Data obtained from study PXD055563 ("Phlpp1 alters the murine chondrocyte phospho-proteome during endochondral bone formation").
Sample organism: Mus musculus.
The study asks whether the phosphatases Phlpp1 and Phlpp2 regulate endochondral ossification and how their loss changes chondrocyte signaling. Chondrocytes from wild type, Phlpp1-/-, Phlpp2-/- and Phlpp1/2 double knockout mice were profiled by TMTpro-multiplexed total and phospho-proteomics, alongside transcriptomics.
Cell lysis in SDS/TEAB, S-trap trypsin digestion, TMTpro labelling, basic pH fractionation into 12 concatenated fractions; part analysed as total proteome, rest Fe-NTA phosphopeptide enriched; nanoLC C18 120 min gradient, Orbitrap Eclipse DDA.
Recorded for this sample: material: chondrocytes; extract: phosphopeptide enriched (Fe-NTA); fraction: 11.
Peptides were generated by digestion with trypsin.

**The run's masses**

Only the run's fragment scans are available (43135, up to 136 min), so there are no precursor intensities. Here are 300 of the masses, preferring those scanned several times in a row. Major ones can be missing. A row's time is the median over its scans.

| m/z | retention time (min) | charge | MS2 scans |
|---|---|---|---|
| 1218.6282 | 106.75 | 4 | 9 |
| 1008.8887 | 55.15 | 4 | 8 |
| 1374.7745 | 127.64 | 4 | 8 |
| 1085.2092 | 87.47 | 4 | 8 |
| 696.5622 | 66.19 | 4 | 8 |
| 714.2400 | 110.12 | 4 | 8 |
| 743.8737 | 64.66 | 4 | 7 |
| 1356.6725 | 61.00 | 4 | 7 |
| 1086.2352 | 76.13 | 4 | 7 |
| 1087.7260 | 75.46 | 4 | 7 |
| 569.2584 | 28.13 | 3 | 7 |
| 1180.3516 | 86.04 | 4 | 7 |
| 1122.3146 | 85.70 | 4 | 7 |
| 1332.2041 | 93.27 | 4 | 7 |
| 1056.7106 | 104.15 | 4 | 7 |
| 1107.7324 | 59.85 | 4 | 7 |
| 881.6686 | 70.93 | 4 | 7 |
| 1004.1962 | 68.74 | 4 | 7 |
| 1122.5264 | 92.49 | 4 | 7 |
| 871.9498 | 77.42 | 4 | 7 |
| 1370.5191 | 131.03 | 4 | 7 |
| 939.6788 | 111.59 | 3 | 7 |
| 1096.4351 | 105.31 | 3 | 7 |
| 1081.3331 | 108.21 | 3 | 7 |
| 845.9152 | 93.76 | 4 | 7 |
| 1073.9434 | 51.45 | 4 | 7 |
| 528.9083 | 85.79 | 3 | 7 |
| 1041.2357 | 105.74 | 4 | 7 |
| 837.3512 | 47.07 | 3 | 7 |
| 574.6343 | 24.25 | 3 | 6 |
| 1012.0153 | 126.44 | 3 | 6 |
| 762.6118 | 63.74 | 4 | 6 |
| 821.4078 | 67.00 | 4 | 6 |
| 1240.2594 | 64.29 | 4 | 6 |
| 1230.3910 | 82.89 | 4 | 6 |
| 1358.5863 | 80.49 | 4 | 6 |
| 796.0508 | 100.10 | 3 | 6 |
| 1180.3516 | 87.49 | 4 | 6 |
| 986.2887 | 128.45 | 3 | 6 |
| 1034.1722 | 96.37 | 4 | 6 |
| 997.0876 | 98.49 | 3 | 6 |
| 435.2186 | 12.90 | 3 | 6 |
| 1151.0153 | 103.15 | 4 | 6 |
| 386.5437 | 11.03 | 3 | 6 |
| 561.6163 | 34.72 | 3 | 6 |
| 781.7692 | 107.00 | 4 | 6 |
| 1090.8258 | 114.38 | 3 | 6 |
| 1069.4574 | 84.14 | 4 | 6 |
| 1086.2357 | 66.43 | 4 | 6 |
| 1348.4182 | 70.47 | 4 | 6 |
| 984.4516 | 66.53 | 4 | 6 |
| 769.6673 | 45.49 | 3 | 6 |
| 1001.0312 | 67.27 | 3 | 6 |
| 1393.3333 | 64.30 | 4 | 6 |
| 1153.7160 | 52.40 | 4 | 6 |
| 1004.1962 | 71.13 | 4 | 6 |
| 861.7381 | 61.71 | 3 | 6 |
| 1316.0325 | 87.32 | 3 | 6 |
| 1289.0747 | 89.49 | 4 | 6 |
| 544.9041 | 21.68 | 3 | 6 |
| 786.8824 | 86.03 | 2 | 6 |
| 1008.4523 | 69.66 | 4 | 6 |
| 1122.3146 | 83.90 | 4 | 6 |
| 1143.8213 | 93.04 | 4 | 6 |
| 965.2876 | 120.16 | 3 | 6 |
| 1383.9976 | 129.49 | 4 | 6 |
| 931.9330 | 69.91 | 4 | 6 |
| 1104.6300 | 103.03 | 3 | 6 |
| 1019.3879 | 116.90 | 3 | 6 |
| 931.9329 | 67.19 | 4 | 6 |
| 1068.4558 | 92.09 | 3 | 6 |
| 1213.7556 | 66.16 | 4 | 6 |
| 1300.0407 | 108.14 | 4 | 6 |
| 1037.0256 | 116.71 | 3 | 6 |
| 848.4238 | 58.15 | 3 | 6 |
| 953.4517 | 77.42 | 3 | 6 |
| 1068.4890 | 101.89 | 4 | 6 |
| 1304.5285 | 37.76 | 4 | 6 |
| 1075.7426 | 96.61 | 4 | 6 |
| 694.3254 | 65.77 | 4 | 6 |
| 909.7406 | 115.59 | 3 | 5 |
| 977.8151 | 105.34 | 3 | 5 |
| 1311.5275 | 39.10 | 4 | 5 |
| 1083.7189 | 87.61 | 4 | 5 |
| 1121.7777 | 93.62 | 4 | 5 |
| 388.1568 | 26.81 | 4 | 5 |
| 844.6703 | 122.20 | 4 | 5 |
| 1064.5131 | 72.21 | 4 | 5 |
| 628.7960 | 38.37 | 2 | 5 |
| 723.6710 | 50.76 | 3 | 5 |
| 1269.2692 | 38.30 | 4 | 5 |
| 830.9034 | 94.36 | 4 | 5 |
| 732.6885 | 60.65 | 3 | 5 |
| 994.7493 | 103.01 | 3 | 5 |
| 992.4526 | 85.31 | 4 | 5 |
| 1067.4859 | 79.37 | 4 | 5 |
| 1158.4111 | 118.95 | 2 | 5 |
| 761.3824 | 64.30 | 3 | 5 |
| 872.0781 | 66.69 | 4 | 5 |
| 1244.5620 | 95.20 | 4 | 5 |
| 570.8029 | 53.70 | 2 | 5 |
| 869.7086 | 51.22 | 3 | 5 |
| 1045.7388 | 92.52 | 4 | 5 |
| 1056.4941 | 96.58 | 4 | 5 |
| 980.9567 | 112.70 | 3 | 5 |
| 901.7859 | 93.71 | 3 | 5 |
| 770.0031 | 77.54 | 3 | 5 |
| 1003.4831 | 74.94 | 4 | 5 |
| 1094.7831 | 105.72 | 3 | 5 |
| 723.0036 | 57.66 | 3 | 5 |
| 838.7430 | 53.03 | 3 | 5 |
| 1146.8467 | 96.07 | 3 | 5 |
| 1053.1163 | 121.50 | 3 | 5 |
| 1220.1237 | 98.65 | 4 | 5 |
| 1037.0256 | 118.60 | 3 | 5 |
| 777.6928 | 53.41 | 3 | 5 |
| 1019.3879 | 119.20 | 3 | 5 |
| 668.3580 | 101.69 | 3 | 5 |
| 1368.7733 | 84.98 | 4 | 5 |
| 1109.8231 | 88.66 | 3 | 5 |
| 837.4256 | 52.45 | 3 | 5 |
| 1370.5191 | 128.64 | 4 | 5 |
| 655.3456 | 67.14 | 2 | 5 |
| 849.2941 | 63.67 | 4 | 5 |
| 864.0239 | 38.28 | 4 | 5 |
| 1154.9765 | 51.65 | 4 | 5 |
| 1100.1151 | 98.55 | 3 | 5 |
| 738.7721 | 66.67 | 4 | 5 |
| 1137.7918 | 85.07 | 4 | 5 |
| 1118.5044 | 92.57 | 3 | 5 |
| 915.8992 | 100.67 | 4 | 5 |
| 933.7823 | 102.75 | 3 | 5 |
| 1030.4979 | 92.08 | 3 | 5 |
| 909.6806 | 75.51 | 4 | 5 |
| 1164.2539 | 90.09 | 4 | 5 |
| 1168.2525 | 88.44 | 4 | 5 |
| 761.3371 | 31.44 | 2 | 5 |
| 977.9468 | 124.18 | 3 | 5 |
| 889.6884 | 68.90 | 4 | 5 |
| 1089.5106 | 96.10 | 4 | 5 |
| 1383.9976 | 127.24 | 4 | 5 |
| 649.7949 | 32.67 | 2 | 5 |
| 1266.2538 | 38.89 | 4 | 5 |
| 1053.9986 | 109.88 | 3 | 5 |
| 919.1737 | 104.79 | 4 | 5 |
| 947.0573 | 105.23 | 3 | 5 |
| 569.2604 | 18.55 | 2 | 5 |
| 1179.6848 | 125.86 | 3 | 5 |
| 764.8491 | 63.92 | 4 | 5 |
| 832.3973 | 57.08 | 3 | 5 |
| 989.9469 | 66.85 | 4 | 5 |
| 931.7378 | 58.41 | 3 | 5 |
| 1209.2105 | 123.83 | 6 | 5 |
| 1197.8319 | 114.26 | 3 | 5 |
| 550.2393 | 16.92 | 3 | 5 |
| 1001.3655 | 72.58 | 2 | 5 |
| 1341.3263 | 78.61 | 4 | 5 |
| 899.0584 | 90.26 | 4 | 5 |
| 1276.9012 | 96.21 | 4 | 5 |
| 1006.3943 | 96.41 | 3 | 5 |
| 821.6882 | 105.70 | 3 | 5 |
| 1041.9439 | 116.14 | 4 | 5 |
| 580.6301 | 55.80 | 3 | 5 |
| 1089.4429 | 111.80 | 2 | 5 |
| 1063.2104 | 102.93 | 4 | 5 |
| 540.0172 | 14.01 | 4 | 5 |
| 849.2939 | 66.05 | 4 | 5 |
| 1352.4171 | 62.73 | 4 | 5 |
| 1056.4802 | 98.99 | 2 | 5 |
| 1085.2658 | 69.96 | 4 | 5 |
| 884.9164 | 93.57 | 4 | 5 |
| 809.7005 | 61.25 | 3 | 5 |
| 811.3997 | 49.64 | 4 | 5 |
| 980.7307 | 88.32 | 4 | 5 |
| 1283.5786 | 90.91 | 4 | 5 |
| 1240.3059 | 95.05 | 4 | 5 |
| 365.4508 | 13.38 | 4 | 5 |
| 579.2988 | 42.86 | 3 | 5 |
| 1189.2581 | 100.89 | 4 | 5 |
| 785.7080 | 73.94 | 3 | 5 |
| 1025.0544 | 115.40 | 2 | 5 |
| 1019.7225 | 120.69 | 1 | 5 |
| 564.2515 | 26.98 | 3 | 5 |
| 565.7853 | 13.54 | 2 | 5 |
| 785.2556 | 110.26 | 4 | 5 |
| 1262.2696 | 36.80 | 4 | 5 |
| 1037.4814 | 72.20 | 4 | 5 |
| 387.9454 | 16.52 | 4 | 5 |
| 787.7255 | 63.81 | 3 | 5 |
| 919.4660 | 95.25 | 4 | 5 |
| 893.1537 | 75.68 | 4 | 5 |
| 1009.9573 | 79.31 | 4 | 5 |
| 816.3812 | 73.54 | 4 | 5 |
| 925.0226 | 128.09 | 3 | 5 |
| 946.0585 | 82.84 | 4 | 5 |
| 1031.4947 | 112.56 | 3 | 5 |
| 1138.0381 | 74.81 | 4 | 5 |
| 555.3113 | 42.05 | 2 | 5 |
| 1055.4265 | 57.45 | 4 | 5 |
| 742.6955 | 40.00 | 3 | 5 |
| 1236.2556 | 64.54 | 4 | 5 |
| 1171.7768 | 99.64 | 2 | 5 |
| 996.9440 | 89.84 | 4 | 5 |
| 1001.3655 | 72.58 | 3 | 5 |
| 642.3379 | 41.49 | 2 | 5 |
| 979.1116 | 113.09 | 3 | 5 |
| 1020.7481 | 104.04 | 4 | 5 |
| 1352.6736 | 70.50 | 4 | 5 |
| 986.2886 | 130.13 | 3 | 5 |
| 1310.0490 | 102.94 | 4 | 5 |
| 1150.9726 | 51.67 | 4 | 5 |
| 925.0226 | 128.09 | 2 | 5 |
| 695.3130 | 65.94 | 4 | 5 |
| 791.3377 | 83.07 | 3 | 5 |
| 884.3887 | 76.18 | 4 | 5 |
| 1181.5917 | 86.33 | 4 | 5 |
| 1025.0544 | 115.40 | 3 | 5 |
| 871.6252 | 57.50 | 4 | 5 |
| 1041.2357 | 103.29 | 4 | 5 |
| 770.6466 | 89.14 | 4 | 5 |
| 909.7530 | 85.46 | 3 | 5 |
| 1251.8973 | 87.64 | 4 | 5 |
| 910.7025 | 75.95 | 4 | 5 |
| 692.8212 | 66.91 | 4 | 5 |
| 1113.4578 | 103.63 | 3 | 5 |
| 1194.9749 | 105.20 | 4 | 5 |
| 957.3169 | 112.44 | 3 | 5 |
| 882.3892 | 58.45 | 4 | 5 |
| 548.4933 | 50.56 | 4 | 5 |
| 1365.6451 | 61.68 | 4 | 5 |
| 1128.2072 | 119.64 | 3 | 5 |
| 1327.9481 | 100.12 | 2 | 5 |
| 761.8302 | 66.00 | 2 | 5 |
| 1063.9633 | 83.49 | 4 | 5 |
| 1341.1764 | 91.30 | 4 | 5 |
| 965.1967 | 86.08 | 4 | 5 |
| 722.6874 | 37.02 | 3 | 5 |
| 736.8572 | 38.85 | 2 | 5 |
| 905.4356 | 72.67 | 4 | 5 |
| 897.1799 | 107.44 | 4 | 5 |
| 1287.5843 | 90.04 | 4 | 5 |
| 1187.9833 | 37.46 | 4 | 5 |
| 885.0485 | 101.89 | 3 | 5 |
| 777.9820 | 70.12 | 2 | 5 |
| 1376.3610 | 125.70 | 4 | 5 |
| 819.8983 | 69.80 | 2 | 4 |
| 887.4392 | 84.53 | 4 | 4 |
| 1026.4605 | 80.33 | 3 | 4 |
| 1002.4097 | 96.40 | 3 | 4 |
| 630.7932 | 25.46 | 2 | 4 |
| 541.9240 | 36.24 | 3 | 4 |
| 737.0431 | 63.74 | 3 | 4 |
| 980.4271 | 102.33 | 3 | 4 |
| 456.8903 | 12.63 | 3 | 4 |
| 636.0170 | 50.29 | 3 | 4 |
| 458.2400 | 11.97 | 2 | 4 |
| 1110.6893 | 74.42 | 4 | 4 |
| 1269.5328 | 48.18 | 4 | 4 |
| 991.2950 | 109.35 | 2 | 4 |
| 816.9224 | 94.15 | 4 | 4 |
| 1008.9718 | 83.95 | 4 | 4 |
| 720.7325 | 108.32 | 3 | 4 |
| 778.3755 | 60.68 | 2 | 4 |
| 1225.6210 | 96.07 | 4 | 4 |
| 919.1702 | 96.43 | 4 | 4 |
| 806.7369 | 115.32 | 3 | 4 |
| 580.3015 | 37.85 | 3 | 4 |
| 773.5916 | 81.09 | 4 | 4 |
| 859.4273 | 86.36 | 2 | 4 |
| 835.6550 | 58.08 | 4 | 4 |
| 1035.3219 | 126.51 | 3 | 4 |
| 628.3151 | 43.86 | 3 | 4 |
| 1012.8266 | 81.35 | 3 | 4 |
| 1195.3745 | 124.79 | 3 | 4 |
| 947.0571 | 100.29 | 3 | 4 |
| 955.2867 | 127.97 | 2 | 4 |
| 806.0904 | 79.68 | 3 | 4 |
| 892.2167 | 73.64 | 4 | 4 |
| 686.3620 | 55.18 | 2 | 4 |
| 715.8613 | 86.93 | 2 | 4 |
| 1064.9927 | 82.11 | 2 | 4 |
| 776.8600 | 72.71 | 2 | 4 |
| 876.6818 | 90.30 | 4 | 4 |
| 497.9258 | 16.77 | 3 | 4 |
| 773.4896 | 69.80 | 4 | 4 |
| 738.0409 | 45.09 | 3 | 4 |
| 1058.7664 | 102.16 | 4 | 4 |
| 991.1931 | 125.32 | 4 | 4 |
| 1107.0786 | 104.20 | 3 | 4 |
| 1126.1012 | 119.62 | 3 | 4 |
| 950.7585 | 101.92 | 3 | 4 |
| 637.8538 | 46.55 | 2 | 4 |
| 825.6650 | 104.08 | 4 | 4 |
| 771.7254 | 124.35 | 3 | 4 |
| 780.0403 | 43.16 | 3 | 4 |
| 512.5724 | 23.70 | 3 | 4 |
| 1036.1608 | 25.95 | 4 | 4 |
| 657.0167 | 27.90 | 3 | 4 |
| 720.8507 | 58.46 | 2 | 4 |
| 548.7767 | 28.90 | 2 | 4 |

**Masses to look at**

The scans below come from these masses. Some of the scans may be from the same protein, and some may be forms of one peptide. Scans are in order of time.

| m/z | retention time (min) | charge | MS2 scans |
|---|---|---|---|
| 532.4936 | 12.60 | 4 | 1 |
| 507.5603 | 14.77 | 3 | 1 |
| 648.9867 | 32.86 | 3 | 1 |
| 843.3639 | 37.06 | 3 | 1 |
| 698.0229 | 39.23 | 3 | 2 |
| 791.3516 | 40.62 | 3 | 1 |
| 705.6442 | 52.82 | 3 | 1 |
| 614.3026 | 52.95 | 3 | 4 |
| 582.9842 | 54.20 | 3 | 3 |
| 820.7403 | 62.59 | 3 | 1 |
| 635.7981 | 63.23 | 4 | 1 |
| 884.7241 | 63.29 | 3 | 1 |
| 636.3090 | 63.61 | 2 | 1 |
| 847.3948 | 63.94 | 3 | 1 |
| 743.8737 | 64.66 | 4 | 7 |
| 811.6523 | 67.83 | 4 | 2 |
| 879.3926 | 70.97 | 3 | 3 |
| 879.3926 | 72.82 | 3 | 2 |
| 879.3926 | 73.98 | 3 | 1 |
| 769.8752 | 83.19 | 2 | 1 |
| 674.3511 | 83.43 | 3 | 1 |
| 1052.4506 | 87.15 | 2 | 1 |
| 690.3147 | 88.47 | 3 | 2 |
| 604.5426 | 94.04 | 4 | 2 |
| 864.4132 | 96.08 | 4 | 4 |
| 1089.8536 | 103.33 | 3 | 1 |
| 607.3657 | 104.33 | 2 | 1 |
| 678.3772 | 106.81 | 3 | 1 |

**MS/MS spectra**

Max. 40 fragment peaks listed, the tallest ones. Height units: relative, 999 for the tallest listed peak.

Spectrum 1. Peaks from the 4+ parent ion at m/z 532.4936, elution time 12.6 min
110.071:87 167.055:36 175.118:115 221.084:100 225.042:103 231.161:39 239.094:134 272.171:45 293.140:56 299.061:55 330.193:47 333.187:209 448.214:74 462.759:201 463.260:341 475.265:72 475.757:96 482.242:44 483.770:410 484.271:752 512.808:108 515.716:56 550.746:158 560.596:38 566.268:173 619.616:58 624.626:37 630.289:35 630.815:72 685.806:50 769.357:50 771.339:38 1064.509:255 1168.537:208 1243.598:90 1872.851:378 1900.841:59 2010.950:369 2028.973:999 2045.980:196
Peptide: [+304.2071]-RES[+79.9663]SDRENPSHDSAR 98%
Protein: Protein Jade-3 (Jade3, Q6IE82)
Ions assigned:
175.12: y1
333.19: y3
448.21: y4
293.14: y5^2
769.36: y7
1168.54: y10
685.81: y12^2
231.16: b1^2
330.19: b3-H3PO4^2
630.82: b8-H3PO4^2
110.07: immonium H

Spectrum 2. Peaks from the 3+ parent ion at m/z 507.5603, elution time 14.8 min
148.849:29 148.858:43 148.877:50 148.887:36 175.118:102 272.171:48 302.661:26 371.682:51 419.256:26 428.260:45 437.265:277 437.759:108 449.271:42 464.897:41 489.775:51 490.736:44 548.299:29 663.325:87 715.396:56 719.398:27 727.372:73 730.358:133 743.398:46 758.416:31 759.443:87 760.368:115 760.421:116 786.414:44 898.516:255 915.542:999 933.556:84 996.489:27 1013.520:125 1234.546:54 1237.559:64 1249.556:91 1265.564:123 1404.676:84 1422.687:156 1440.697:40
Peptide: [+304.2071]-GGEDSS[+79.9663]SRGER 45%; alternatively [+304.2071]-GGEDS[+79.9663]SSRGER 35%; alternatively [+304.2071]-GGEDSSS[+79.9663]RGER 10%
The site of the modification is ambiguous.
Protein: RNA-binding protein 15 (Rbm15, Q0VBL3)
Ions assigned under the best match:
175.12: y1
302.66: y5^2
419.26: b2
548.30: b3
663.33: b4
760.37: y7-H3PO4

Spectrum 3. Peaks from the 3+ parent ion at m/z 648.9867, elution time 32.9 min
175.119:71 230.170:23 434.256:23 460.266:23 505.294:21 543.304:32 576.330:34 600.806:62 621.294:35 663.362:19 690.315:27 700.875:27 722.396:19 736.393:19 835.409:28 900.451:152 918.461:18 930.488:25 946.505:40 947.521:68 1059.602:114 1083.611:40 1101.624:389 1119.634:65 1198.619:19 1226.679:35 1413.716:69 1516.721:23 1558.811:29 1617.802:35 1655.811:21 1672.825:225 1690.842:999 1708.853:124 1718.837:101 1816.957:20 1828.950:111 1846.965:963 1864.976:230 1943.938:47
Peptide: [+304.2071]-EAASQRPLS[+79.9663]SSASNR 95%
Protein: E3 ubiquitin-protein ligase HECTD1 (Hectd1, Q69ZR2)
Ions assigned:
175.12: y1
621.29: y6
434.26: b1
505.29: b2
576.33: b3
663.36: b4
947.52: b6
690.32: y7-H3PO4
900.45: y9-H3PO4
1413.72: y14-H3PO4
930.49: b6-NH3
1226.68: b9-H3PO4
700.88: b11-H3PO4^2
736.39: b12-H3PO4^2
1558.81: b13-H3PO4

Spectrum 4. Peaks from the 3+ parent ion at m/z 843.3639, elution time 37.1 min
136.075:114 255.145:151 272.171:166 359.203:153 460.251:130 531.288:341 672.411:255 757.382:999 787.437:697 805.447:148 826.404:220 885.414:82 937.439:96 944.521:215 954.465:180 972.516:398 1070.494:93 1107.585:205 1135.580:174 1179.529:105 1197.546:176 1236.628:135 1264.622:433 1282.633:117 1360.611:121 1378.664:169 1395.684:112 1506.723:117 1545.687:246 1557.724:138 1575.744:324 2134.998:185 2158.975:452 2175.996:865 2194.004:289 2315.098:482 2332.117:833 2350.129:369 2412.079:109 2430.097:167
Peptide: [+304.2071]-RAAS[+79.9663]DGQYENQS[+79.9663]PEATSPR 99%
Protein: Tensin-1 (Tns1, E9Q0S6)
Ions assigned:
272.17: y2
359.20: y3
460.25: y4
531.29: y5
757.38: y7
885.41: b5
1070.49: b7
255.15: y2-NH3
826.40: y8-H3PO4
954.47: y9-H3PO4
1197.55: y11-H3PO4
1360.61: y12-H3PO4
1545.69: y14-H3PO4
672.41: b4-H3PO4
787.44: b5-H3PO4
972.52: b7-H3PO4
1135.58: b8-H3PO4
1264.62: b9-H3PO4
1378.66: b10-H3PO4
1506.72: b11-H3PO4
136.08: immonium Y

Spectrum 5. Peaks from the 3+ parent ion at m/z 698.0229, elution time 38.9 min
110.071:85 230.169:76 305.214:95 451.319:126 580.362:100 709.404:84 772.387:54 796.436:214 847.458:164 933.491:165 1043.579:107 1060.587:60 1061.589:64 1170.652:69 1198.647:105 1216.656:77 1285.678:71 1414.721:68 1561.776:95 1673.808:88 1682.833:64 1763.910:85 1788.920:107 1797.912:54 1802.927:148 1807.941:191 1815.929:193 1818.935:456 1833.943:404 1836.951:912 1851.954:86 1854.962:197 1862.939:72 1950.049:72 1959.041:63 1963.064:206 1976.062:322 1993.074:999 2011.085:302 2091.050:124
Peptide: [+304.2071]-ERTSS[+79.9663]LTHSEEK[+304.2071] 50%; alternatively [+304.2071]-ERTSSLT[+79.9663]HSEEK[+304.2071] 20%; alternatively [+304.2071]-ERTS[+79.9663]SLTHSEEK[+304.2071] 15%; alternatively [+304.2071]-ERT[+79.9663]SSLTHSEEK[+304.2071] 15%
The site of the modification is ambiguous.
Protein: Ran-binding protein 3 (Ranbp3, Q9CT10)
Ions assigned under the best match:
451.32: y1
580.36: y2
709.40: y3
796.44: y4
933.49: y5
1216.66: y8-H3PO4
847.46: b5-H3PO4
1061.59: b7-H3PO4
1198.65: b8-H3PO4
1285.68: b9-H3PO4
1414.72: b10-H3PO4
772.39: b11-H3PO4^2
110.07: immonium H
305.21: intact tag

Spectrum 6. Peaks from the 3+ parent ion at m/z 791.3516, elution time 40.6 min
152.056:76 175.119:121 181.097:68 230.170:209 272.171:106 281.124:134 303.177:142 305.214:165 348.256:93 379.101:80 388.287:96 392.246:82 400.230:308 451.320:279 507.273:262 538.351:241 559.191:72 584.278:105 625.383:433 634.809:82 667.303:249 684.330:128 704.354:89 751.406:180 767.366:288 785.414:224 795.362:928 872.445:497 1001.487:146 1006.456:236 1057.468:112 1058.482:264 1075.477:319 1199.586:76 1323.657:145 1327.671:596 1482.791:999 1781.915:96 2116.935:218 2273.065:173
Peptide: [+304.2071]-SDC[+57.0215]QPNS[+79.9663]PTESC[+57.0215]SSK[+304.2071] 99%
Protein: B-cell lymphoma 6 protein homolog (Bcl6, P41183)
Ions assigned:
451.32: y1
538.35: y2
625.38: y3
785.41: y4
872.45: y5
1001.49: y6
1199.59: y8
392.25: b1
507.27: b2
667.30: b3
795.36: b4
1006.46: b6
634.81: y9-H3PO4^2
1075.48: b7-H3PO4
767.37: a4
379.10: int(PNS[+79.9663])
305.21: intact tag

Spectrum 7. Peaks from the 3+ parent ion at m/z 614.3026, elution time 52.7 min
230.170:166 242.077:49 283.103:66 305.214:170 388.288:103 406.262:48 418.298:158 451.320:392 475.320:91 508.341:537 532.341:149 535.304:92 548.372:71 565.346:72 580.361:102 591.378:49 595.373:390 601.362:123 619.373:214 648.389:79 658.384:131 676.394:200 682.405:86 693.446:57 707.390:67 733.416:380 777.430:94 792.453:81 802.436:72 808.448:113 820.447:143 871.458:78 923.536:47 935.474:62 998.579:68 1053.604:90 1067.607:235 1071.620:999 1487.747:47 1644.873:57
Peptide: [+304.2071]-LGGSGGSN[+0.9840]GS[+79.9663]SSGK[+304.2071] 90%
Protein: RNA-binding protein 15 (Rbm15, Q0VBL3)
Ions assigned:
451.32: y1
508.34: y2
595.37: y3
682.41: y4
418.30: b1
475.32: b2
532.34: b3
619.37: b4
676.39: b5
733.42: b6
820.45: b7
935.47: b8
808.45: y6-H3PO4
601.36: b4-H2O
658.38: b5-H2O
802.44: b7-H2O
591.38: a4
792.45: a7
305.21: intact tag

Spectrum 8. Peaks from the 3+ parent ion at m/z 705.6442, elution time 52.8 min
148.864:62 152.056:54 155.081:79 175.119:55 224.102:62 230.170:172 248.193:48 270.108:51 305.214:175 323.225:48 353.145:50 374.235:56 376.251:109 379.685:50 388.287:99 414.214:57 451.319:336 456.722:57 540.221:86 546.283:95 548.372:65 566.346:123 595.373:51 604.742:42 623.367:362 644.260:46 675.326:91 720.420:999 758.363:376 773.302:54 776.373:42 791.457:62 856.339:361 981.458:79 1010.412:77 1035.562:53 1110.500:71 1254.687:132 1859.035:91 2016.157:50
Peptide: [+304.2071]-S[+79.9663]GDET[+79.9663]PGSEAPGDK[+304.2071] 90%; alternatively [+304.2071]-S[+79.9663]GDETPGS[+79.9663]EAPGDK[+304.2071] 10%
The site of the modification is ambiguous.
Protein: Heterogeneous nuclear ribonucleoprotein U-like protein 2 (Hnrnpul2, Q00PI9)
Ions assigned under the best match:
451.32: y1
566.35: y2
623.37: y3
720.42: y4
791.46: y5
644.26: b3
773.30: b4
546.28: b3-H3PO4
675.33: b4-H3PO4
856.34: b5-H3PO4
1010.41: b7-H3PO4
155.08: int(PG)
270.11: int(PGD)
305.21: intact tag

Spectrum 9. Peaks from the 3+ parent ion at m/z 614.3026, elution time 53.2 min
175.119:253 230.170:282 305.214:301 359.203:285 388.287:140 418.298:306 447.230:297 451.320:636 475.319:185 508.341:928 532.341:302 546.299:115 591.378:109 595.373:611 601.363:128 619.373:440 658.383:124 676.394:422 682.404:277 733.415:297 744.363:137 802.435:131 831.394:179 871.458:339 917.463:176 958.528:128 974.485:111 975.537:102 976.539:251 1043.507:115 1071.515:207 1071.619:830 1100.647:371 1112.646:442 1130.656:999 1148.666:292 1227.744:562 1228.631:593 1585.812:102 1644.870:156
The same precursor as scan 7. A modification may sit on another residue here, which would move the fragments between the two sites. Shared peaks include that scan's b3, b4, b5, b6, y1, y2, y3 and y4.
Peptide: [+304.2071]-LGGSGGS[+79.9663]N[+0.9840]GSSSGK[+304.2071] 90%
Protein: RNA-binding protein 15 (Rbm15, Q0VBL3)
Ions assigned:
451.32: y1
508.34: y2
595.37: y3
682.40: y4
418.30: b1
475.32: b2
532.34: b3
619.37: b4
676.39: b5
733.42: b6
601.36: b4-H2O
658.38: b5-H2O
802.44: b7-H3PO4
917.46: b8-H3PO4
974.49: b9-H3PO4
591.38: a4
305.21: intact tag

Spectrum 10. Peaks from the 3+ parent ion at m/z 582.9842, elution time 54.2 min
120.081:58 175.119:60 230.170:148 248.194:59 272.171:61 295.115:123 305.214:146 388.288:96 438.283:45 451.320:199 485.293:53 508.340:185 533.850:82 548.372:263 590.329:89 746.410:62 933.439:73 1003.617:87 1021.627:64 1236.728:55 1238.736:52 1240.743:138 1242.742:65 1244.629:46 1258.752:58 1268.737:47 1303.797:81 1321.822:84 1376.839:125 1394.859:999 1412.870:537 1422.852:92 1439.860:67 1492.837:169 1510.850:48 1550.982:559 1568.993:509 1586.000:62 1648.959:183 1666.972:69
Peptide: [+304.2071]-FHRS[+79.9663]VMGPK[+304.2071] 30%
Protein: Vigilin (Hdlbp, Q8VDJ3), if the peptide is right
Ions assigned:
451.32: y1
548.37: y2
120.08: immonium F
305.21: intact tag

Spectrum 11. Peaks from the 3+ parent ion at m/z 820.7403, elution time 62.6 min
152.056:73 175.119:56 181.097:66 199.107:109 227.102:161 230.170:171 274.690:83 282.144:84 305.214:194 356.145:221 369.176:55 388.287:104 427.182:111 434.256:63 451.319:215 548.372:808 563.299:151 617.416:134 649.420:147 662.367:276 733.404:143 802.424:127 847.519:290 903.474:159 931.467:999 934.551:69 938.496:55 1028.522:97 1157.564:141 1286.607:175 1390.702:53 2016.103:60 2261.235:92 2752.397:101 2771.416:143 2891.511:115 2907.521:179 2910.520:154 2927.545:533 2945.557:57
Peptide: [+304.2071]-EEVAS[+79.9663]EPEEAASPTTPK[+304.2071] 99%
Protein: Nucleolar protein 56 (Nop56, Q9D6Z1)
Ions assigned:
451.32: y1
548.37: y2
274.69: y2^2
649.42: y3
847.52: y5
934.55: y6
434.26: b1
563.30: b2
662.37: b3
733.40: b4
802.42: b5-H3PO4
931.47: b6-H3PO4
1028.52: b7-H3PO4
1157.56: b8-H3PO4
1286.61: b9-H3PO4
181.10: int(PT-H2O)
199.11: int(PT)
227.10: int(EP)
356.15: int(EPE)
427.18: int(PEEA)
305.21: intact tag

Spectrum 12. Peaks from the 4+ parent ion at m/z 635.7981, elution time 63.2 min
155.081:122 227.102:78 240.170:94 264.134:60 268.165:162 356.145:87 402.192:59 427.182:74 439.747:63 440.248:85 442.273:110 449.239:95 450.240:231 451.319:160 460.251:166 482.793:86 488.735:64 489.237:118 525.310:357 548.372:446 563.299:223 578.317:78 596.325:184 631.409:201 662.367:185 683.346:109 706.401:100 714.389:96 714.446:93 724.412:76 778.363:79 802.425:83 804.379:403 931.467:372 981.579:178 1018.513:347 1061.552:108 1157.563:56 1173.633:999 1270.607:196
Peptide: [+304.2071]-EEVAS[+79.9663]EPEEAASPTT[+79.9663]PK[+304.2071] 45%; alternatively [+304.2071]-EEVASEPEEAAS[+79.9663]PTT[+79.9663]PK[+304.2071] 40%; alternatively [+304.2071]-EEVAS[+79.9663]EPEEAAS[+79.9663]PTTPK[+304.2071] 10%
The site of the modification is ambiguous.
Protein: Nucleolar protein 56 (Nop56, Q9D6Z1)
Ions assigned under the best match:
451.32: y1
548.37: y2
563.30: b2
662.37: b3
631.41: y3-H3PO4
802.43: b5-H3PO4
931.47: b6-H3PO4
1157.56: b8-H3PO4
356.15: int(EPE)
427.18: int(PEEA)

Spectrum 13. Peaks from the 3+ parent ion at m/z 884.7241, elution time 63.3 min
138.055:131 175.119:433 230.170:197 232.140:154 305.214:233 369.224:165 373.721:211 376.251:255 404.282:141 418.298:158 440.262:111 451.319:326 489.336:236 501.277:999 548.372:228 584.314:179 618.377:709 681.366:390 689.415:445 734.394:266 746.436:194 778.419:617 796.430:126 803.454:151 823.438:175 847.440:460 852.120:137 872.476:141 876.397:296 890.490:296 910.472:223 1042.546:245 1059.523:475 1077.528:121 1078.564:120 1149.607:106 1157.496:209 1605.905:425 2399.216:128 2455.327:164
Peptide: [+304.2071]-ALEAGGSTSAM[+15.9949]TPDS[+79.9663]PPT[+79.9663]PTQR 55%; alternatively [+304.2071]-ALEAGGSTSAM[+15.9949]T[+79.9663]PDSPPT[+79.9663]PTQR 40%
The site of the modification is ambiguous.
Protein: Interferon gamma receptor 1 (Ifngr1, P15261)
Ions assigned under the best match:
175.12: y1
501.28: y4
876.40: y7
376.25: b1
489.34: b2
618.38: b3
689.42: b4
746.44: b5
803.45: b6
890.49: b7
1078.56: b9
1149.61: b10
584.31: y5-H3PO4
681.37: y6-H3PO4
778.42: y7-H3PO4
1157.50: y10-H3PO4
872.48: b7-H2O
305.21: intact tag

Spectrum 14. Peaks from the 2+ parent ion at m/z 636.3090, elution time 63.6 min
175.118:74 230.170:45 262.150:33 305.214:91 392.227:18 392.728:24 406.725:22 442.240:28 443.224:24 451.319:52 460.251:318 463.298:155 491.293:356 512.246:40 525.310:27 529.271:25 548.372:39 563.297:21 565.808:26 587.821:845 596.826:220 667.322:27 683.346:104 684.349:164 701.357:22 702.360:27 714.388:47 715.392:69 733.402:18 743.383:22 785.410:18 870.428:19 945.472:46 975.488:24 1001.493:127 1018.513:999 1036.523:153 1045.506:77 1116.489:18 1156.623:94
Peptide: [+304.2071]-WPGS[+79.9663]PTSR 99%
Protein: Forkhead box protein O3 (Foxo3, Q9WVH4)
Ions assigned:
175.12: y1
262.15: y2
460.25: y4
491.29: b1
442.24: y4-H2O
443.22: y4-NH3
529.27: y5-H3PO4
683.35: y7-H3PO4
714.39: b4-H3PO4
463.30: a1
305.21: intact tag

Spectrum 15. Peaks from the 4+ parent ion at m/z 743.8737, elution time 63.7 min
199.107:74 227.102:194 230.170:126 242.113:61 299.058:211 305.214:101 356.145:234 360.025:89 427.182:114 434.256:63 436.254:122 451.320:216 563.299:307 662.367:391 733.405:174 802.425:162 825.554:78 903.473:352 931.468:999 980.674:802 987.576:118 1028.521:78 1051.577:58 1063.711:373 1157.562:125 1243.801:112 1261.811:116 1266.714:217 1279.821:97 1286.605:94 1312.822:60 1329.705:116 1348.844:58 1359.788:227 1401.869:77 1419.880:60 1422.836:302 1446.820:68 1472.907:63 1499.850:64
Relative to scan 11, this peptide measures about 512.27 Da heavier. The peaks in common include that scan's b1, b2, b3, b4 and y1. Moved by the same mass: scan 11's y5 to 1359.79 (y6 here), y6 to 1446.82 (y7 here).
Peptide: [+304.2071]-EEVAS[+79.9663]EPEEAASPTT[+79.9663]PK[+304.2071]K[+304.2071] 75%; alternatively [+304.2071]-EEVAS[+79.9663]EPEEAAS[+79.9663]PTTPK[+304.2071]K[+304.2071] 15%
The site of the modification is ambiguous.
Protein: Nucleolar protein 56 (Nop56, Q9D6Z1)
Ions assigned under the best match:
451.32: y1
980.67: y3
1359.79: y6
1446.82: y7
434.26: b1
563.30: b2
662.37: b3
733.41: b4
1063.71: y4-H3PO4
1261.81: y6-H3PO4
1348.84: y7-H3PO4
1419.88: y8-H3PO4
1499.85: y8-H2O
802.43: b5-H3PO4
931.47: b6-H3PO4
1028.52: b7-H3PO4
1157.56: b8-H3PO4
1286.61: b9-H3PO4
199.11: int(PT)
227.10: int(EP)
356.15: int(EPE)
427.18: int(PEEA)
305.21: intact tag

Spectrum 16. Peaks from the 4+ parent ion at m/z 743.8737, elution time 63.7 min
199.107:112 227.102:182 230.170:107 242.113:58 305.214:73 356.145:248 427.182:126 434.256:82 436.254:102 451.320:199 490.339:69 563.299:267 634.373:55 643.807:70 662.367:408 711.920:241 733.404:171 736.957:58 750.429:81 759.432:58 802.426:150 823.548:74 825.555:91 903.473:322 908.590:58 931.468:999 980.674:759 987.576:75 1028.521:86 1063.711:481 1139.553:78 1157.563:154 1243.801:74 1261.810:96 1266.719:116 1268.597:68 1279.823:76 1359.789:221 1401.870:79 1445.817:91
Against scan 11, the neutral mass is about 512.27 Da heavier. The peaks in common include scan 11's b1, b2, b3, b4 and y1. Moved by the same mass: that scan's y5 to 1359.79 (y6 here).
Peptide: [+304.2071]-EEVAS[+79.9663]EPEEAASPTT[+79.9663]PK[+304.2071]K[+304.2071] 60%; alternatively [+304.2071]-EEVAS[+79.9663]EPEEAAS[+79.9663]PTTPK[+304.2071]K[+304.2071] 20%; alternatively [+304.2071]-EEVASEPEEAAS[+79.9663]PTT[+79.9663]PK[+304.2071]K[+304.2071] 10%
The site of the modification is ambiguous.
Protein: Nucleolar protein 56 (Nop56, Q9D6Z1)
Ions assigned under the best match:
451.32: y1
980.67: y3
1359.79: y6
759.43: y8^2
434.26: b1
563.30: b2
662.37: b3
733.40: b4
1063.71: y4-H3PO4
1261.81: y6-H3PO4
750.43: y8-H2O^2
802.43: b5-H3PO4
931.47: b6-H3PO4
1028.52: b7-H3PO4
1157.56: b8-H3PO4
634.37: a3
199.11: int(PT)
227.10: int(EP)
356.15: int(EPE)
427.18: int(PEEA)
305.21: intact tag

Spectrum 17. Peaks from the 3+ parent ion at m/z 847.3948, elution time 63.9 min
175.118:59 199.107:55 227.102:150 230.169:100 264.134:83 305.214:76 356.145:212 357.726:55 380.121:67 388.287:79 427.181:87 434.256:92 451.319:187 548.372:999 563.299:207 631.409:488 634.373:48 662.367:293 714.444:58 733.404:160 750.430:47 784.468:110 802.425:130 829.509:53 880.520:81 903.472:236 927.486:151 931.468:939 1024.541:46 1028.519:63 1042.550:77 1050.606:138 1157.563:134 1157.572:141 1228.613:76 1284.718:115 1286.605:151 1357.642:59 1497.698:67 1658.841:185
Against scan 11, this peptide measures about 79.96 Da heavier. Shared peaks include scan 11's b1, b2, b3, b4, y1 and y2. Shifted by that mass: scan 11's y5 to 927.49.
Peptide: [+304.2071]-EEVAS[+79.9663]EPEEAASPTT[+79.9663]PK[+304.2071] 90%; alternatively [+304.2071]-EEVASEPEEAAS[+79.9663]PTT[+79.9663]PK[+304.2071] 5%
The site of the modification is ambiguous.
Protein: Nucleolar protein 56 (Nop56, Q9D6Z1)
Ions assigned under the best match:
451.32: y1
548.37: y2
927.49: y5
434.26: b1
563.30: b2
662.37: b3
733.40: b4
631.41: y3-H3PO4
829.51: y5-H3PO4
802.43: b5-H3PO4
931.47: b6-H3PO4
1028.52: b7-H3PO4
1157.56: b8-H3PO4
1286.61: b9-H3PO4
1357.64: b10-H3PO4
634.37: a3
199.11: int(PT)
227.10: int(EP)
356.15: int(EPE)
380.12: int(PTT[+79.9663])
427.18: int(PEEA)
305.21: intact tag

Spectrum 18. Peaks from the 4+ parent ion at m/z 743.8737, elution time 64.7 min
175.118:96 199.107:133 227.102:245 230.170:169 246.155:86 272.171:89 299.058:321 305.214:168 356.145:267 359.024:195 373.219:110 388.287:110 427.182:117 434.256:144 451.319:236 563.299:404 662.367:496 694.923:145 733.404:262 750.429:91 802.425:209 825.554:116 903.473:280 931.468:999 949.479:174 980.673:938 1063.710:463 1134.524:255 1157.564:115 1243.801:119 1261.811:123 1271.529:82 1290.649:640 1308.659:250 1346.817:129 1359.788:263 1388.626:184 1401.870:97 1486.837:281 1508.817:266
Relative to scan 17, the neutral mass is about 432.30 Da heavier. Recurring here: scan 17's b1, b2, b3, b4 and y1. Shifted by that mass: scan 17's y2 to 980.67 (y3 here), y5 to 1359.79 (y6 here).
Peptide: [+304.2071]-EEVASEPEEAAS[+79.9663]PTT[+79.9663]PK[+304.2071]K[+304.2071] 95%
Protein: Nucleolar protein 56 (Nop56, Q9D6Z1)
Ions assigned:
451.32: y1
980.67: y3
1359.79: y6
434.26: b1
563.30: b2
662.37: b3
733.40: b4
949.48: b6
1063.71: y4-H3PO4
1261.81: y6-H3PO4
750.43: y8-H3PO4^2
802.43: b5-H2O
931.47: b6-H2O
1157.56: b8-H2O
199.11: int(PT)
227.10: int(EP)
356.15: int(EPE)
427.18: int(PEEA)
305.21: intact tag

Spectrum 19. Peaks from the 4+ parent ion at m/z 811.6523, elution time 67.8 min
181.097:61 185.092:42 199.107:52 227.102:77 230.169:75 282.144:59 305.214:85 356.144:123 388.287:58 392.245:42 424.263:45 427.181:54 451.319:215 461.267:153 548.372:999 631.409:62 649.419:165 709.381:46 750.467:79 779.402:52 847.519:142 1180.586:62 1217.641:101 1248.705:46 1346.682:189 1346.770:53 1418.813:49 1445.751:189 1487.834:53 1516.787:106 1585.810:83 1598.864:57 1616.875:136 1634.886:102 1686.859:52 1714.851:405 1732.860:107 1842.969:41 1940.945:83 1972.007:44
Relative to scan 11, this peptide measures about 783.38 Da heavier. The peaks in common include that scan's y1, y2, y3 and y5. Moved by the same mass: scan 11's b1 to 1217.64 (b5 here), b2 to 1346.68 (b6 here), b3 to 1445.75 (b7 here), b4 to 1516.79 (b8 here).
Peptide: [+304.2071]-SS[+79.9663]PK[+304.2071]EEVASEPEEAAS[+79.9663]PTTPK[+304.2071] 70%; alternatively [+304.2071]-SS[+79.9663]PK[+304.2071]EEVAS[+79.9663]EPEEAASPTTPK[+304.2071] 25%
The site of the modification is ambiguous.
Protein: Nucleolar protein 56 (Nop56, Q9D6Z1)
Ions assigned under the best match:
451.32: y1
548.37: y2
649.42: y3
750.47: y4
847.52: y5
424.26: y5^2
392.25: b1
1217.64: b5
1346.68: b6
1445.75: b7
1516.79: b8
1732.86: b10
631.41: y3-H2O
461.27: b2-H3PO4
1248.71: b6-H3PO4
1418.81: b8-H3PO4
1585.81: b9-H2O
1634.89: b10-H3PO4
1714.85: b10-H2O
1940.95: b12-H2O
181.10: int(PT-H2O)
199.11: int(PT)
227.10: int(EP)
356.14: int(EPE)
427.18: int(PEEA)
305.21: intact tag

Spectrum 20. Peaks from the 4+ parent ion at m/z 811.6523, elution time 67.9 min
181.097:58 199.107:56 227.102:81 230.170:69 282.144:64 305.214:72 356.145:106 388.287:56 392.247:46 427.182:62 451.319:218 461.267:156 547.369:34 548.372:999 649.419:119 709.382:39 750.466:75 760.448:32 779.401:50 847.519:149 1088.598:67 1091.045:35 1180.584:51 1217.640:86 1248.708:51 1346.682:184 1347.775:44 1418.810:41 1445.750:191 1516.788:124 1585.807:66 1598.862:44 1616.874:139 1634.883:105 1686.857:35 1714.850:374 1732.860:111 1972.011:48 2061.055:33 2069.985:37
Against scan 11, this peptide measures about 783.38 Da heavier. Recurring here: scan 11's y1, y2, y3 and y5. Shifted by that mass: that scan's b1 to 1217.64 (b5 here), b2 to 1346.68 (b6 here), b3 to 1445.75 (b7 here), b4 to 1516.79 (b8 here).
Peptide: [+304.2071]-SS[+79.9663]PK[+304.2071]EEVASEPEEAAS[+79.9663]PTTPK[+304.2071] 90%; alternatively [+304.2071]-SS[+79.9663]PK[+304.2071]EEVAS[+79.9663]EPEEAASPTTPK[+304.2071] 10%
The site of the modification is ambiguous.
Protein: Nucleolar protein 56 (Nop56, Q9D6Z1)
Ions assigned under the best match:
451.32: y1
548.37: y2
649.42: y3
750.47: y4
847.52: y5
392.25: b1
1088.60: b4
1217.64: b5
1346.68: b6
1445.75: b7
1516.79: b8
1732.86: b10
461.27: b2-H3PO4
1248.71: b6-H3PO4
1347.78: b7-H3PO4
1418.81: b8-H3PO4
1585.81: b9-H2O
1634.88: b10-H3PO4
1714.85: b10-H2O
2069.99: b13-H2O
2061.06: b14-H3PO4
181.10: int(PT-H2O)
199.11: int(PT)
227.10: int(EP)
356.15: int(EPE)
427.18: int(PEEA)
305.21: intact tag

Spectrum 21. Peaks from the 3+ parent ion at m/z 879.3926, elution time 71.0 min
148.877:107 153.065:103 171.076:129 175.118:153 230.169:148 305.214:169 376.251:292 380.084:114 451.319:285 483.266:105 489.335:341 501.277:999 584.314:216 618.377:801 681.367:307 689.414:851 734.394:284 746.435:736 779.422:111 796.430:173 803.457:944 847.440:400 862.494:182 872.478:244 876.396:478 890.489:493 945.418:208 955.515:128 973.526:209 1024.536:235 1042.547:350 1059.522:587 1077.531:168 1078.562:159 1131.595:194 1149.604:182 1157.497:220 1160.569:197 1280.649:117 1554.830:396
Peptide: [+304.2071]-ALEAGGSTSAMTPDS[+79.9663]PPT[+79.9663]PTQR 90%; alternatively [+304.2071]-ALEAGGSTSAMT[+79.9663]PDSPPT[+79.9663]PTQR 5%
The site of the modification is ambiguous.
Protein: Interferon gamma receptor 1 (Ifngr1, P15261)
Ions assigned under the best match:
175.12: y1
501.28: y4
876.40: y7
376.25: b1
489.34: b2
618.38: b3
689.41: b4
746.44: b5
803.46: b6
890.49: b7
1078.56: b9
1149.60: b10
1280.65: b11
483.27: y4-H2O
584.31: y5-H3PO4
681.37: y6-H3PO4
945.42: y8-H3PO4
1157.50: y10-H3PO4
872.48: b7-H2O
973.53: b8-H2O
1131.60: b10-H2O
862.49: a7
380.08: int(PDS[+79.9663])
305.21: intact tag

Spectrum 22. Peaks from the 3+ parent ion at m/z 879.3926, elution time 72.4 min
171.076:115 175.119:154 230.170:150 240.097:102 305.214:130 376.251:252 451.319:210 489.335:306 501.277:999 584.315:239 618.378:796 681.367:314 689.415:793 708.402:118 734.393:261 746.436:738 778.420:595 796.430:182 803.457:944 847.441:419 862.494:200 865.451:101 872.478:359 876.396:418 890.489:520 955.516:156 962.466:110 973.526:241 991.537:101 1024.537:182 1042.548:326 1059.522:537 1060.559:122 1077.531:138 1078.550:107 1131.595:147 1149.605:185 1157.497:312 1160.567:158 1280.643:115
Same precursor as scan 21. A modification may sit on another residue here, which would move the fragments between the two sites. Shared peaks include that scan's b5, b6, b7, b10, b11, y1, y4 and y7.
Peptide: [+304.2071]-ALEAGGSTSAMT[+79.9663]PDSPPT[+79.9663]PTQR 95%; alternatively [+304.2071]-ALEAGGSTSAMTPDS[+79.9663]PPT[+79.9663]PTQR 5%
The site of the modification is ambiguous.
Protein: Interferon gamma receptor 1 (Ifngr1, P15261)
Ions assigned under the best match:
175.12: y1
501.28: y4
876.40: y7
376.25: b1
489.34: b2
618.38: b3
689.42: b4
746.44: b5
803.46: b6
890.49: b7
991.54: b8
1149.61: b10
1280.64: b11
584.32: y5-H3PO4
681.37: y6-H3PO4
778.42: y7-H3PO4
865.45: y8-H3PO4
1077.53: y10-H3PO4
1157.50: y10-H2O
872.48: b7-H2O
973.53: b8-H2O
1060.56: b9-H2O
1131.60: b10-H2O
862.49: a7
305.21: intact tag

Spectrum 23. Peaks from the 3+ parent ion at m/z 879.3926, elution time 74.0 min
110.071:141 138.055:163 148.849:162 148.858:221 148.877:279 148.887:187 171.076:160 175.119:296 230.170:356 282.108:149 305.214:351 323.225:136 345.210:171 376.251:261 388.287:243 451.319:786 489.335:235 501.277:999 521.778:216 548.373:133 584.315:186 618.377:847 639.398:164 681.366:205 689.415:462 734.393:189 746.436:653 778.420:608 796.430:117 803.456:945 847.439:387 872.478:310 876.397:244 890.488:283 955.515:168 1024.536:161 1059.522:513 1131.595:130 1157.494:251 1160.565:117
The same precursor as scan 21, but 3 min later. The peaks in common include scan 21's b3, b4, b5, b6, b7, y1, y4 and y7.
Peptide: [+304.2071]-ALEAGGSTSAMTPDS[+79.9663]PPT[+79.9663]PTQR 95%
Protein: Interferon gamma receptor 1 (Ifngr1, P15261)
Ions assigned:
175.12: y1
501.28: y4
876.40: y7
376.25: b1
489.34: b2
618.38: b3
689.42: b4
746.44: b5
803.46: b6
890.49: b7
584.32: y5-H3PO4
681.37: y6-H3PO4
778.42: y7-H3PO4
1157.49: y10-H3PO4
872.48: b7-H2O
1131.60: b10-H2O
305.21: intact tag

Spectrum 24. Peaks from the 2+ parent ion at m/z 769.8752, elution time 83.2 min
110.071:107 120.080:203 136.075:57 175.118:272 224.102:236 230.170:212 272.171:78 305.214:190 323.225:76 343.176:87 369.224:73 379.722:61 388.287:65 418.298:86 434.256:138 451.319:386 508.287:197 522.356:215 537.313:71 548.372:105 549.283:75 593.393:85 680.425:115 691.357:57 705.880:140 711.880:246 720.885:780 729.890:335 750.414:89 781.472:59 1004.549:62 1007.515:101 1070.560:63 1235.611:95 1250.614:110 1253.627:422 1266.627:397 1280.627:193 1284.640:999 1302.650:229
Peptide: [+304.2071]-ETSS[+79.9663]LESFVR 40%; alternatively [+304.2071]-ETS[+79.9663]SLESFVR 30%; alternatively [+304.2071]-ET[+79.9663]SSLESFVR 20%
The site of the modification is ambiguous.
Protein: E3 ubiquitin-protein ligase HECTD1 (Hectd1, Q69ZR2)
Ions assigned under the best match:
175.12: y1
508.29: y4
750.41: y6
434.26: b1
1007.52: y9-H3PO4
691.36: b4-H3PO4
720.89: p-H3PO4^2
120.08: immonium F
305.21: intact tag

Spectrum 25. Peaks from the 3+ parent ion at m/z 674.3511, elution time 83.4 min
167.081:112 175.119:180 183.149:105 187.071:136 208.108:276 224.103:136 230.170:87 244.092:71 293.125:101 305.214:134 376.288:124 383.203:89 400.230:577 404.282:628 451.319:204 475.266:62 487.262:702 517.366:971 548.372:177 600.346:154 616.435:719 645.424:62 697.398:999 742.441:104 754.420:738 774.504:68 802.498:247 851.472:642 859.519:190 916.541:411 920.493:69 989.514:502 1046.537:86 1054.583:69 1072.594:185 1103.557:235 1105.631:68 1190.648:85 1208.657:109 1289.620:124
Peptide: [+304.2071]-VLVGEGGSS[+79.9663]PGPLSPQR 95%
Protein: Separin (Espl1, P60330)
Ions assigned:
175.12: y1
400.23: y3
487.26: y4
600.35: y5
697.40: y6
754.42: y7
851.47: y8
404.28: b1
517.37: b2
616.44: b3
802.50: b5
859.52: b6
916.54: b7
383.20: y3-NH3
920.49: y9-H3PO4
1072.59: b9-H3PO4
376.29: a1
774.50: a5
187.07: int(GE)
244.09: int(GEG)
305.21: intact tag

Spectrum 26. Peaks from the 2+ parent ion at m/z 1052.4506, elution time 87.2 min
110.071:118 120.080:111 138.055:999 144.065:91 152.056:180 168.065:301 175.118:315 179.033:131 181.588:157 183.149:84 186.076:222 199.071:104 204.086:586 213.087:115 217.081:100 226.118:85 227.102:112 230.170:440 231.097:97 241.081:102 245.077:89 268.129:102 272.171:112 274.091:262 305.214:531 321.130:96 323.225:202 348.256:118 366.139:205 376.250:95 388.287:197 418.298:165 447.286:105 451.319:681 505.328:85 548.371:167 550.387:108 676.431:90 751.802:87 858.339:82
Peptide: no peptide assigned

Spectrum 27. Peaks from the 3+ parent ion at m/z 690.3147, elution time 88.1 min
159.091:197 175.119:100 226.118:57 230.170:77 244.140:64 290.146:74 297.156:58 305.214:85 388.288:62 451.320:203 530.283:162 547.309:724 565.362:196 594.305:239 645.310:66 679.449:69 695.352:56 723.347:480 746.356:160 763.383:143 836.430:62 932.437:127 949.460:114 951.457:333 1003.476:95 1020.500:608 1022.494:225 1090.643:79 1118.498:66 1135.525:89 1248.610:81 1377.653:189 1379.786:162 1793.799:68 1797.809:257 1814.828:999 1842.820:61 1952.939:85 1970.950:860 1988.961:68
Peptide: [+304.2071]-SSDELDAWTDFRS[+79.9663]R 99%
Protein: Forkhead box protein O3 (Foxo3, Q9WVH4)
Ions assigned:
175.12: y1
594.31: b3
723.35: b4
836.43: b5
951.46: b6
1022.49: b7
244.14: y2-H3PO4
547.31: y4-H3PO4
763.38: y6-H3PO4
949.46: y7-H3PO4
1020.50: y8-H3PO4
1135.53: y9-H3PO4
1248.61: y10-H3PO4
1377.65: y11-H3PO4
695.35: a4
159.09: immonium W
305.21: intact tag

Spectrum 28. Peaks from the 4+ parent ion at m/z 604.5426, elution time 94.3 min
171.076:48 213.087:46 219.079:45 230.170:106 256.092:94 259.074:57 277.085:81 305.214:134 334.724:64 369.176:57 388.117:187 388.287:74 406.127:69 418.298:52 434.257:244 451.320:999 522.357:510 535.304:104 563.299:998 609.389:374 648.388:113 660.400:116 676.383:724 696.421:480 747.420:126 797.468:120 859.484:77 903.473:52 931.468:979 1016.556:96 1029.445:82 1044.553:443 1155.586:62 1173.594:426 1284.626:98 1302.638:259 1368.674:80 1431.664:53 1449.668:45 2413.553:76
Peptide: [+304.2071]-EELAS[+79.9663]DLEEM[+15.9949]ATSSAK[+304.2071] 99%
Protein: Nucleolar protein 56 (Nop56, Q9D6Z1)
Ions assigned:
451.32: y1
522.36: y2
609.39: y3
696.42: y4
797.47: y5
434.26: b1
563.30: b2
676.38: b3
747.42: b4
1029.45: b6
931.47: b6-H3PO4
1044.55: b7-H3PO4
1173.59: b8-H3PO4
1302.64: b9-H3PO4
1449.67: b10-H3PO4
535.30: a2
648.39: a3
219.08: int(M[+15.9949]A)
259.07: int(EM[+15.9949]-H2O)
277.09: int(EM[+15.9949])
388.12: int(EEM[+15.9949]-H2O)
406.13: int(EEM[+15.9949])
305.21: intact tag

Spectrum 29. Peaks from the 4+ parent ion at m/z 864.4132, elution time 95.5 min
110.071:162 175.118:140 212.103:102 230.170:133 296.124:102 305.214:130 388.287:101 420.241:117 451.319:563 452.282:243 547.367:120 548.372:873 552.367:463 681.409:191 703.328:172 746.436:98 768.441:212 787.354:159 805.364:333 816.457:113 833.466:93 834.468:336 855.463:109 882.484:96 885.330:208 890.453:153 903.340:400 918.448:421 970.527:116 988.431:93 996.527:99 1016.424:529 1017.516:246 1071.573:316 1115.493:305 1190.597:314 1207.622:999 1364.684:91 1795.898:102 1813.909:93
Peptide: [+304.2071]-N[+0.9840]GSDSGLVGS[+79.9663]GSSISDLESLPNNNSETK[+304.2071] 90%
Protein: Interferon gamma receptor 1 (Ifngr1, P15261)
Ions assigned:
451.32: y1
552.37: y2
681.41: y3
768.44: y4
882.48: y5
996.53: y6
1207.62: y8
420.24: b1
1190.60: y8-NH3
805.36: b6-H2O
918.45: b7-H2O
1017.52: b8-H2O
212.10: int(PN)
305.21: intact tag

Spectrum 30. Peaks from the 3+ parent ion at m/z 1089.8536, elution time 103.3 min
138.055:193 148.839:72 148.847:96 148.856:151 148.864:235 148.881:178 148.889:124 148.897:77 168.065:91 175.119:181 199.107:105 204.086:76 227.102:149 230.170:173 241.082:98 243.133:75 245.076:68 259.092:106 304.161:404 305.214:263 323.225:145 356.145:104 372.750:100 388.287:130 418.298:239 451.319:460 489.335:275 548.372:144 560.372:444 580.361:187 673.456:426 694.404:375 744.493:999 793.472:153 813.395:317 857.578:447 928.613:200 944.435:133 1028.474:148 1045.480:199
Peptide: [+304.2071]-LAALALAS[+79.9663]SEN[+0.9840]SSTPEEC[+57.0215]EEVNEK[+304.2071] 85%
Protein: Nucleolar protein 56 (Nop56, Q9D6Z1)
Ions assigned:
451.32: y1
580.36: y2
694.40: y3
793.47: y4
418.30: b1
489.34: b2
560.37: b3
673.46: b4
744.49: b5
857.58: b6
928.61: b7
199.11: int(TP)
227.10: int(PE)
241.08: int(EE-H2O)
245.08: int(EN[+0.9840])
259.09: int(EE)
356.15: int(PEE)
305.21: intact tag

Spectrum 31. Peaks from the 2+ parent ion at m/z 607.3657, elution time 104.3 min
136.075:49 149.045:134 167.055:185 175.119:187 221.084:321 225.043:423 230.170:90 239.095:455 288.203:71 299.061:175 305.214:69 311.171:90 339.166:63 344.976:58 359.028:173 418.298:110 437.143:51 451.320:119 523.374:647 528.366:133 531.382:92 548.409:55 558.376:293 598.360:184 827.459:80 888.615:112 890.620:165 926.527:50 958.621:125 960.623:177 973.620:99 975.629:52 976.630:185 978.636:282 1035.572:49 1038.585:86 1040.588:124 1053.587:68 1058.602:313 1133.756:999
Peptide: [+304.2071]-LIT[+79.9663]TLLR 60%; alternatively [+304.2071]-LITT[+79.9663]LLR 30%
The site of the modification is ambiguous.
Protein: F-box and leucine-rich repeat protein 13 (Fbxl13, Q8CDU4)
Ions assigned under the best match:
175.12: y1
288.20: y2
418.30: b1
531.38: b2
926.53: b5
558.38: p-H3PO4^2
598.36: p-H2O^2
305.21: intact tag

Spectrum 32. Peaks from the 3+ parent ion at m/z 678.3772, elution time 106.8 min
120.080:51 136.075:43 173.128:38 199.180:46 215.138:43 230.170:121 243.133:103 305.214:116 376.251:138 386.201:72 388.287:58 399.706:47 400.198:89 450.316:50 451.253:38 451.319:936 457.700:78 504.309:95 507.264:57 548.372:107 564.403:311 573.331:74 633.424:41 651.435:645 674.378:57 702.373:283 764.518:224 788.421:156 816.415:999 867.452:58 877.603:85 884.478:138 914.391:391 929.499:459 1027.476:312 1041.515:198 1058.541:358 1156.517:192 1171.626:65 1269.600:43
Peptide: [+304.2071]-AQS[+79.9663]ENLELLSLK[+304.2071] 99%
Protein: Hyccin (Hycc1, Q6P9N1)
Ions assigned:
451.32: y1
564.40: y2
651.44: y3
764.52: y4
877.60: y5
376.25: b1
504.31: b2
914.39: b5
1027.48: b6
1156.52: b7
1269.60: b8
633.42: y3-H2O
573.33: b3-H3PO4
702.37: b4-H3PO4
816.42: b5-H3PO4
929.50: b6-H3PO4
1058.54: b7-H3PO4
1171.63: b8-H3PO4
215.14: int(LE-CO)
243.13: int(LE)
305.21: intact tag

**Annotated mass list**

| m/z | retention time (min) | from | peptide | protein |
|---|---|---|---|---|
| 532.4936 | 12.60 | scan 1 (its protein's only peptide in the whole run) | [+304.2071]-RES[+79.9663]SDRENPSHDSAR | Jade3 (rests on one peptide) |
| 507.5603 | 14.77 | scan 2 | [+304.2071]-GGEDSS[+79.9663]SRGER (site uncertain) | Rbm15 |
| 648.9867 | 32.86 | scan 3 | [+304.2071]-EAASQRPLS[+79.9663]SSASNR | Hectd1 |
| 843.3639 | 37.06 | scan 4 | [+304.2071]-RAAS[+79.9663]DGQYENQS[+79.9663]PEATSPR | Tns1 |
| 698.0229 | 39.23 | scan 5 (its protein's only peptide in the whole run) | [+304.2071]-ERTSS[+79.9663]LTHSEEK[+304.2071] (site uncertain) | Ranbp3 (rests on one peptide) |
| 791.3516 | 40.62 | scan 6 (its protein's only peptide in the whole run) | [+304.2071]-SDC[+57.0215]QPNS[+79.9663]PTESC[+57.0215]SSK[+304.2071] | Bcl6 (rests on one peptide) |
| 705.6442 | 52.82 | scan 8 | [+304.2071]-S[+79.9663]GDET[+79.9663]PGSEAPGDK[+304.2071] (site uncertain) | Hnrnpul2 |
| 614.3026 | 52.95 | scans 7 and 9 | [+304.2071]-LGGSGGSN[+0.9840]GS[+79.9663]SSGK[+304.2071] | Rbm15 |
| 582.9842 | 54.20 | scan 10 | [+304.2071]-FHRS[+79.9663]VMGPK[+304.2071] (only a guess) | Hdlbp, if the peptide is right |
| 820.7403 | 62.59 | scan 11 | [+304.2071]-EEVAS[+79.9663]EPEEAASPTTPK[+304.2071] | Nop56 |
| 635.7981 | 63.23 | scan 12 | [+304.2071]-EEVAS[+79.9663]EPEEAASPTT[+79.9663]PK[+304.2071] (site uncertain) | Nop56 |
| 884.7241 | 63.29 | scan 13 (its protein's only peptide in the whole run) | [+304.2071]-ALEAGGSTSAM[+15.9949]TPDS[+79.9663]PPT[+79.9663]PTQR (site uncertain) | Ifngr1 (rests on one peptide) |
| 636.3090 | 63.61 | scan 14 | [+304.2071]-WPGS[+79.9663]PTSR | Foxo3 |
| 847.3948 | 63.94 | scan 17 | [+304.2071]-EEVAS[+79.9663]EPEEAASPTT[+79.9663]PK[+304.2071] (site uncertain) | Nop56 |
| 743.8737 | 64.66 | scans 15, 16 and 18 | [+304.2071]-EEVASEPEEAAS[+79.9663]PTT[+79.9663]PK[+304.2071]K[+304.2071] | Nop56 |
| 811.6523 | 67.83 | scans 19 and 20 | [+304.2071]-SS[+79.9663]PK[+304.2071]EEVASEPEEAAS[+79.9663]PTTPK[+304.2071] (site uncertain) | Nop56 |
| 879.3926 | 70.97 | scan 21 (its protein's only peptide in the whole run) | [+304.2071]-ALEAGGSTSAMTPDS[+79.9663]PPT[+79.9663]PTQR (site uncertain) | Ifngr1 (rests on one peptide) |
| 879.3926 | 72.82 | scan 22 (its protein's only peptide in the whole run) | [+304.2071]-ALEAGGSTSAMT[+79.9663]PDSPPT[+79.9663]PTQR (site uncertain) | Ifngr1 (rests on one peptide) |
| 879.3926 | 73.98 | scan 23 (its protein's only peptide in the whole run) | [+304.2071]-ALEAGGSTSAMTPDS[+79.9663]PPT[+79.9663]PTQR | Ifngr1 (rests on one peptide) |
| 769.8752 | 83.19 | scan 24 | [+304.2071]-ETSS[+79.9663]LESFVR (site uncertain) | Hectd1 |
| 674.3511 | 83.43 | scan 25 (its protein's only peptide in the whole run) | [+304.2071]-VLVGEGGSS[+79.9663]PGPLSPQR | Espl1 (rests on one peptide) |
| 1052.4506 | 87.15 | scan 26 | no label | - |
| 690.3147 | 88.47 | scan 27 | [+304.2071]-SSDELDAWTDFRS[+79.9663]R | Foxo3 |
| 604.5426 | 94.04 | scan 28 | [+304.2071]-EELAS[+79.9663]DLEEM[+15.9949]ATSSAK[+304.2071] | Nop56 |
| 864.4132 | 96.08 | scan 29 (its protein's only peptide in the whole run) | [+304.2071]-N[+0.9840]GSDSGLVGS[+79.9663]GSSISDLESLPNNNSETK[+304.2071] | Ifngr1 (rests on one peptide) |
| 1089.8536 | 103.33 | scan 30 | [+304.2071]-LAALALAS[+79.9663]SEN[+0.9840]SSTPEEC[+57.0215]EEVNEK[+304.2071] | Nop56 |
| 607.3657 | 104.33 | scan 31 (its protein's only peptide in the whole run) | [+304.2071]-LIT[+79.9663]TLLR (site uncertain) | Fbxl13 (rests on one peptide) |
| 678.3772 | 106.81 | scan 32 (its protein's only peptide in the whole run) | [+304.2071]-AQS[+79.9663]ENLELLSLK[+304.2071] | Hycc1 (rests on one peptide) |

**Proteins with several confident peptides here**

- Scans 2, 7 and 9: 2 peptides of RNA-binding protein 15 (Rbm15, Q0VBL3). These scans cover residues 60-70 and 74-87 of its 962 residues.
- Scans 3 and 24: 2 peptides of E3 ubiquitin-protein ligase HECTD1 (Hectd1, Q69ZR2). These scans cover residues 1506-1520 and 1546-1555 of its 2618 residues.
- Scans 11, 12, 15, 16, 17, 18, 19, 20, 28 and 30: 5 peptides of Nucleolar protein 56 (Nop56, Q9D6Z1). These scans cover residues 454-477, 509-524 and 528-549 of its 580 residues.
- Scans 13, 21, 22, 23 and 29: 2 peptides of Interferon gamma receptor 1 (Ifngr1, P15261). These scans cover residues 356-377 and 400-427 of its 477 residues.
- Scans 14 and 27: 2 peptides of Forkhead box protein O3 (Foxo3, Q9WVH4). These scans cover residues 290-311 of its 672 residues.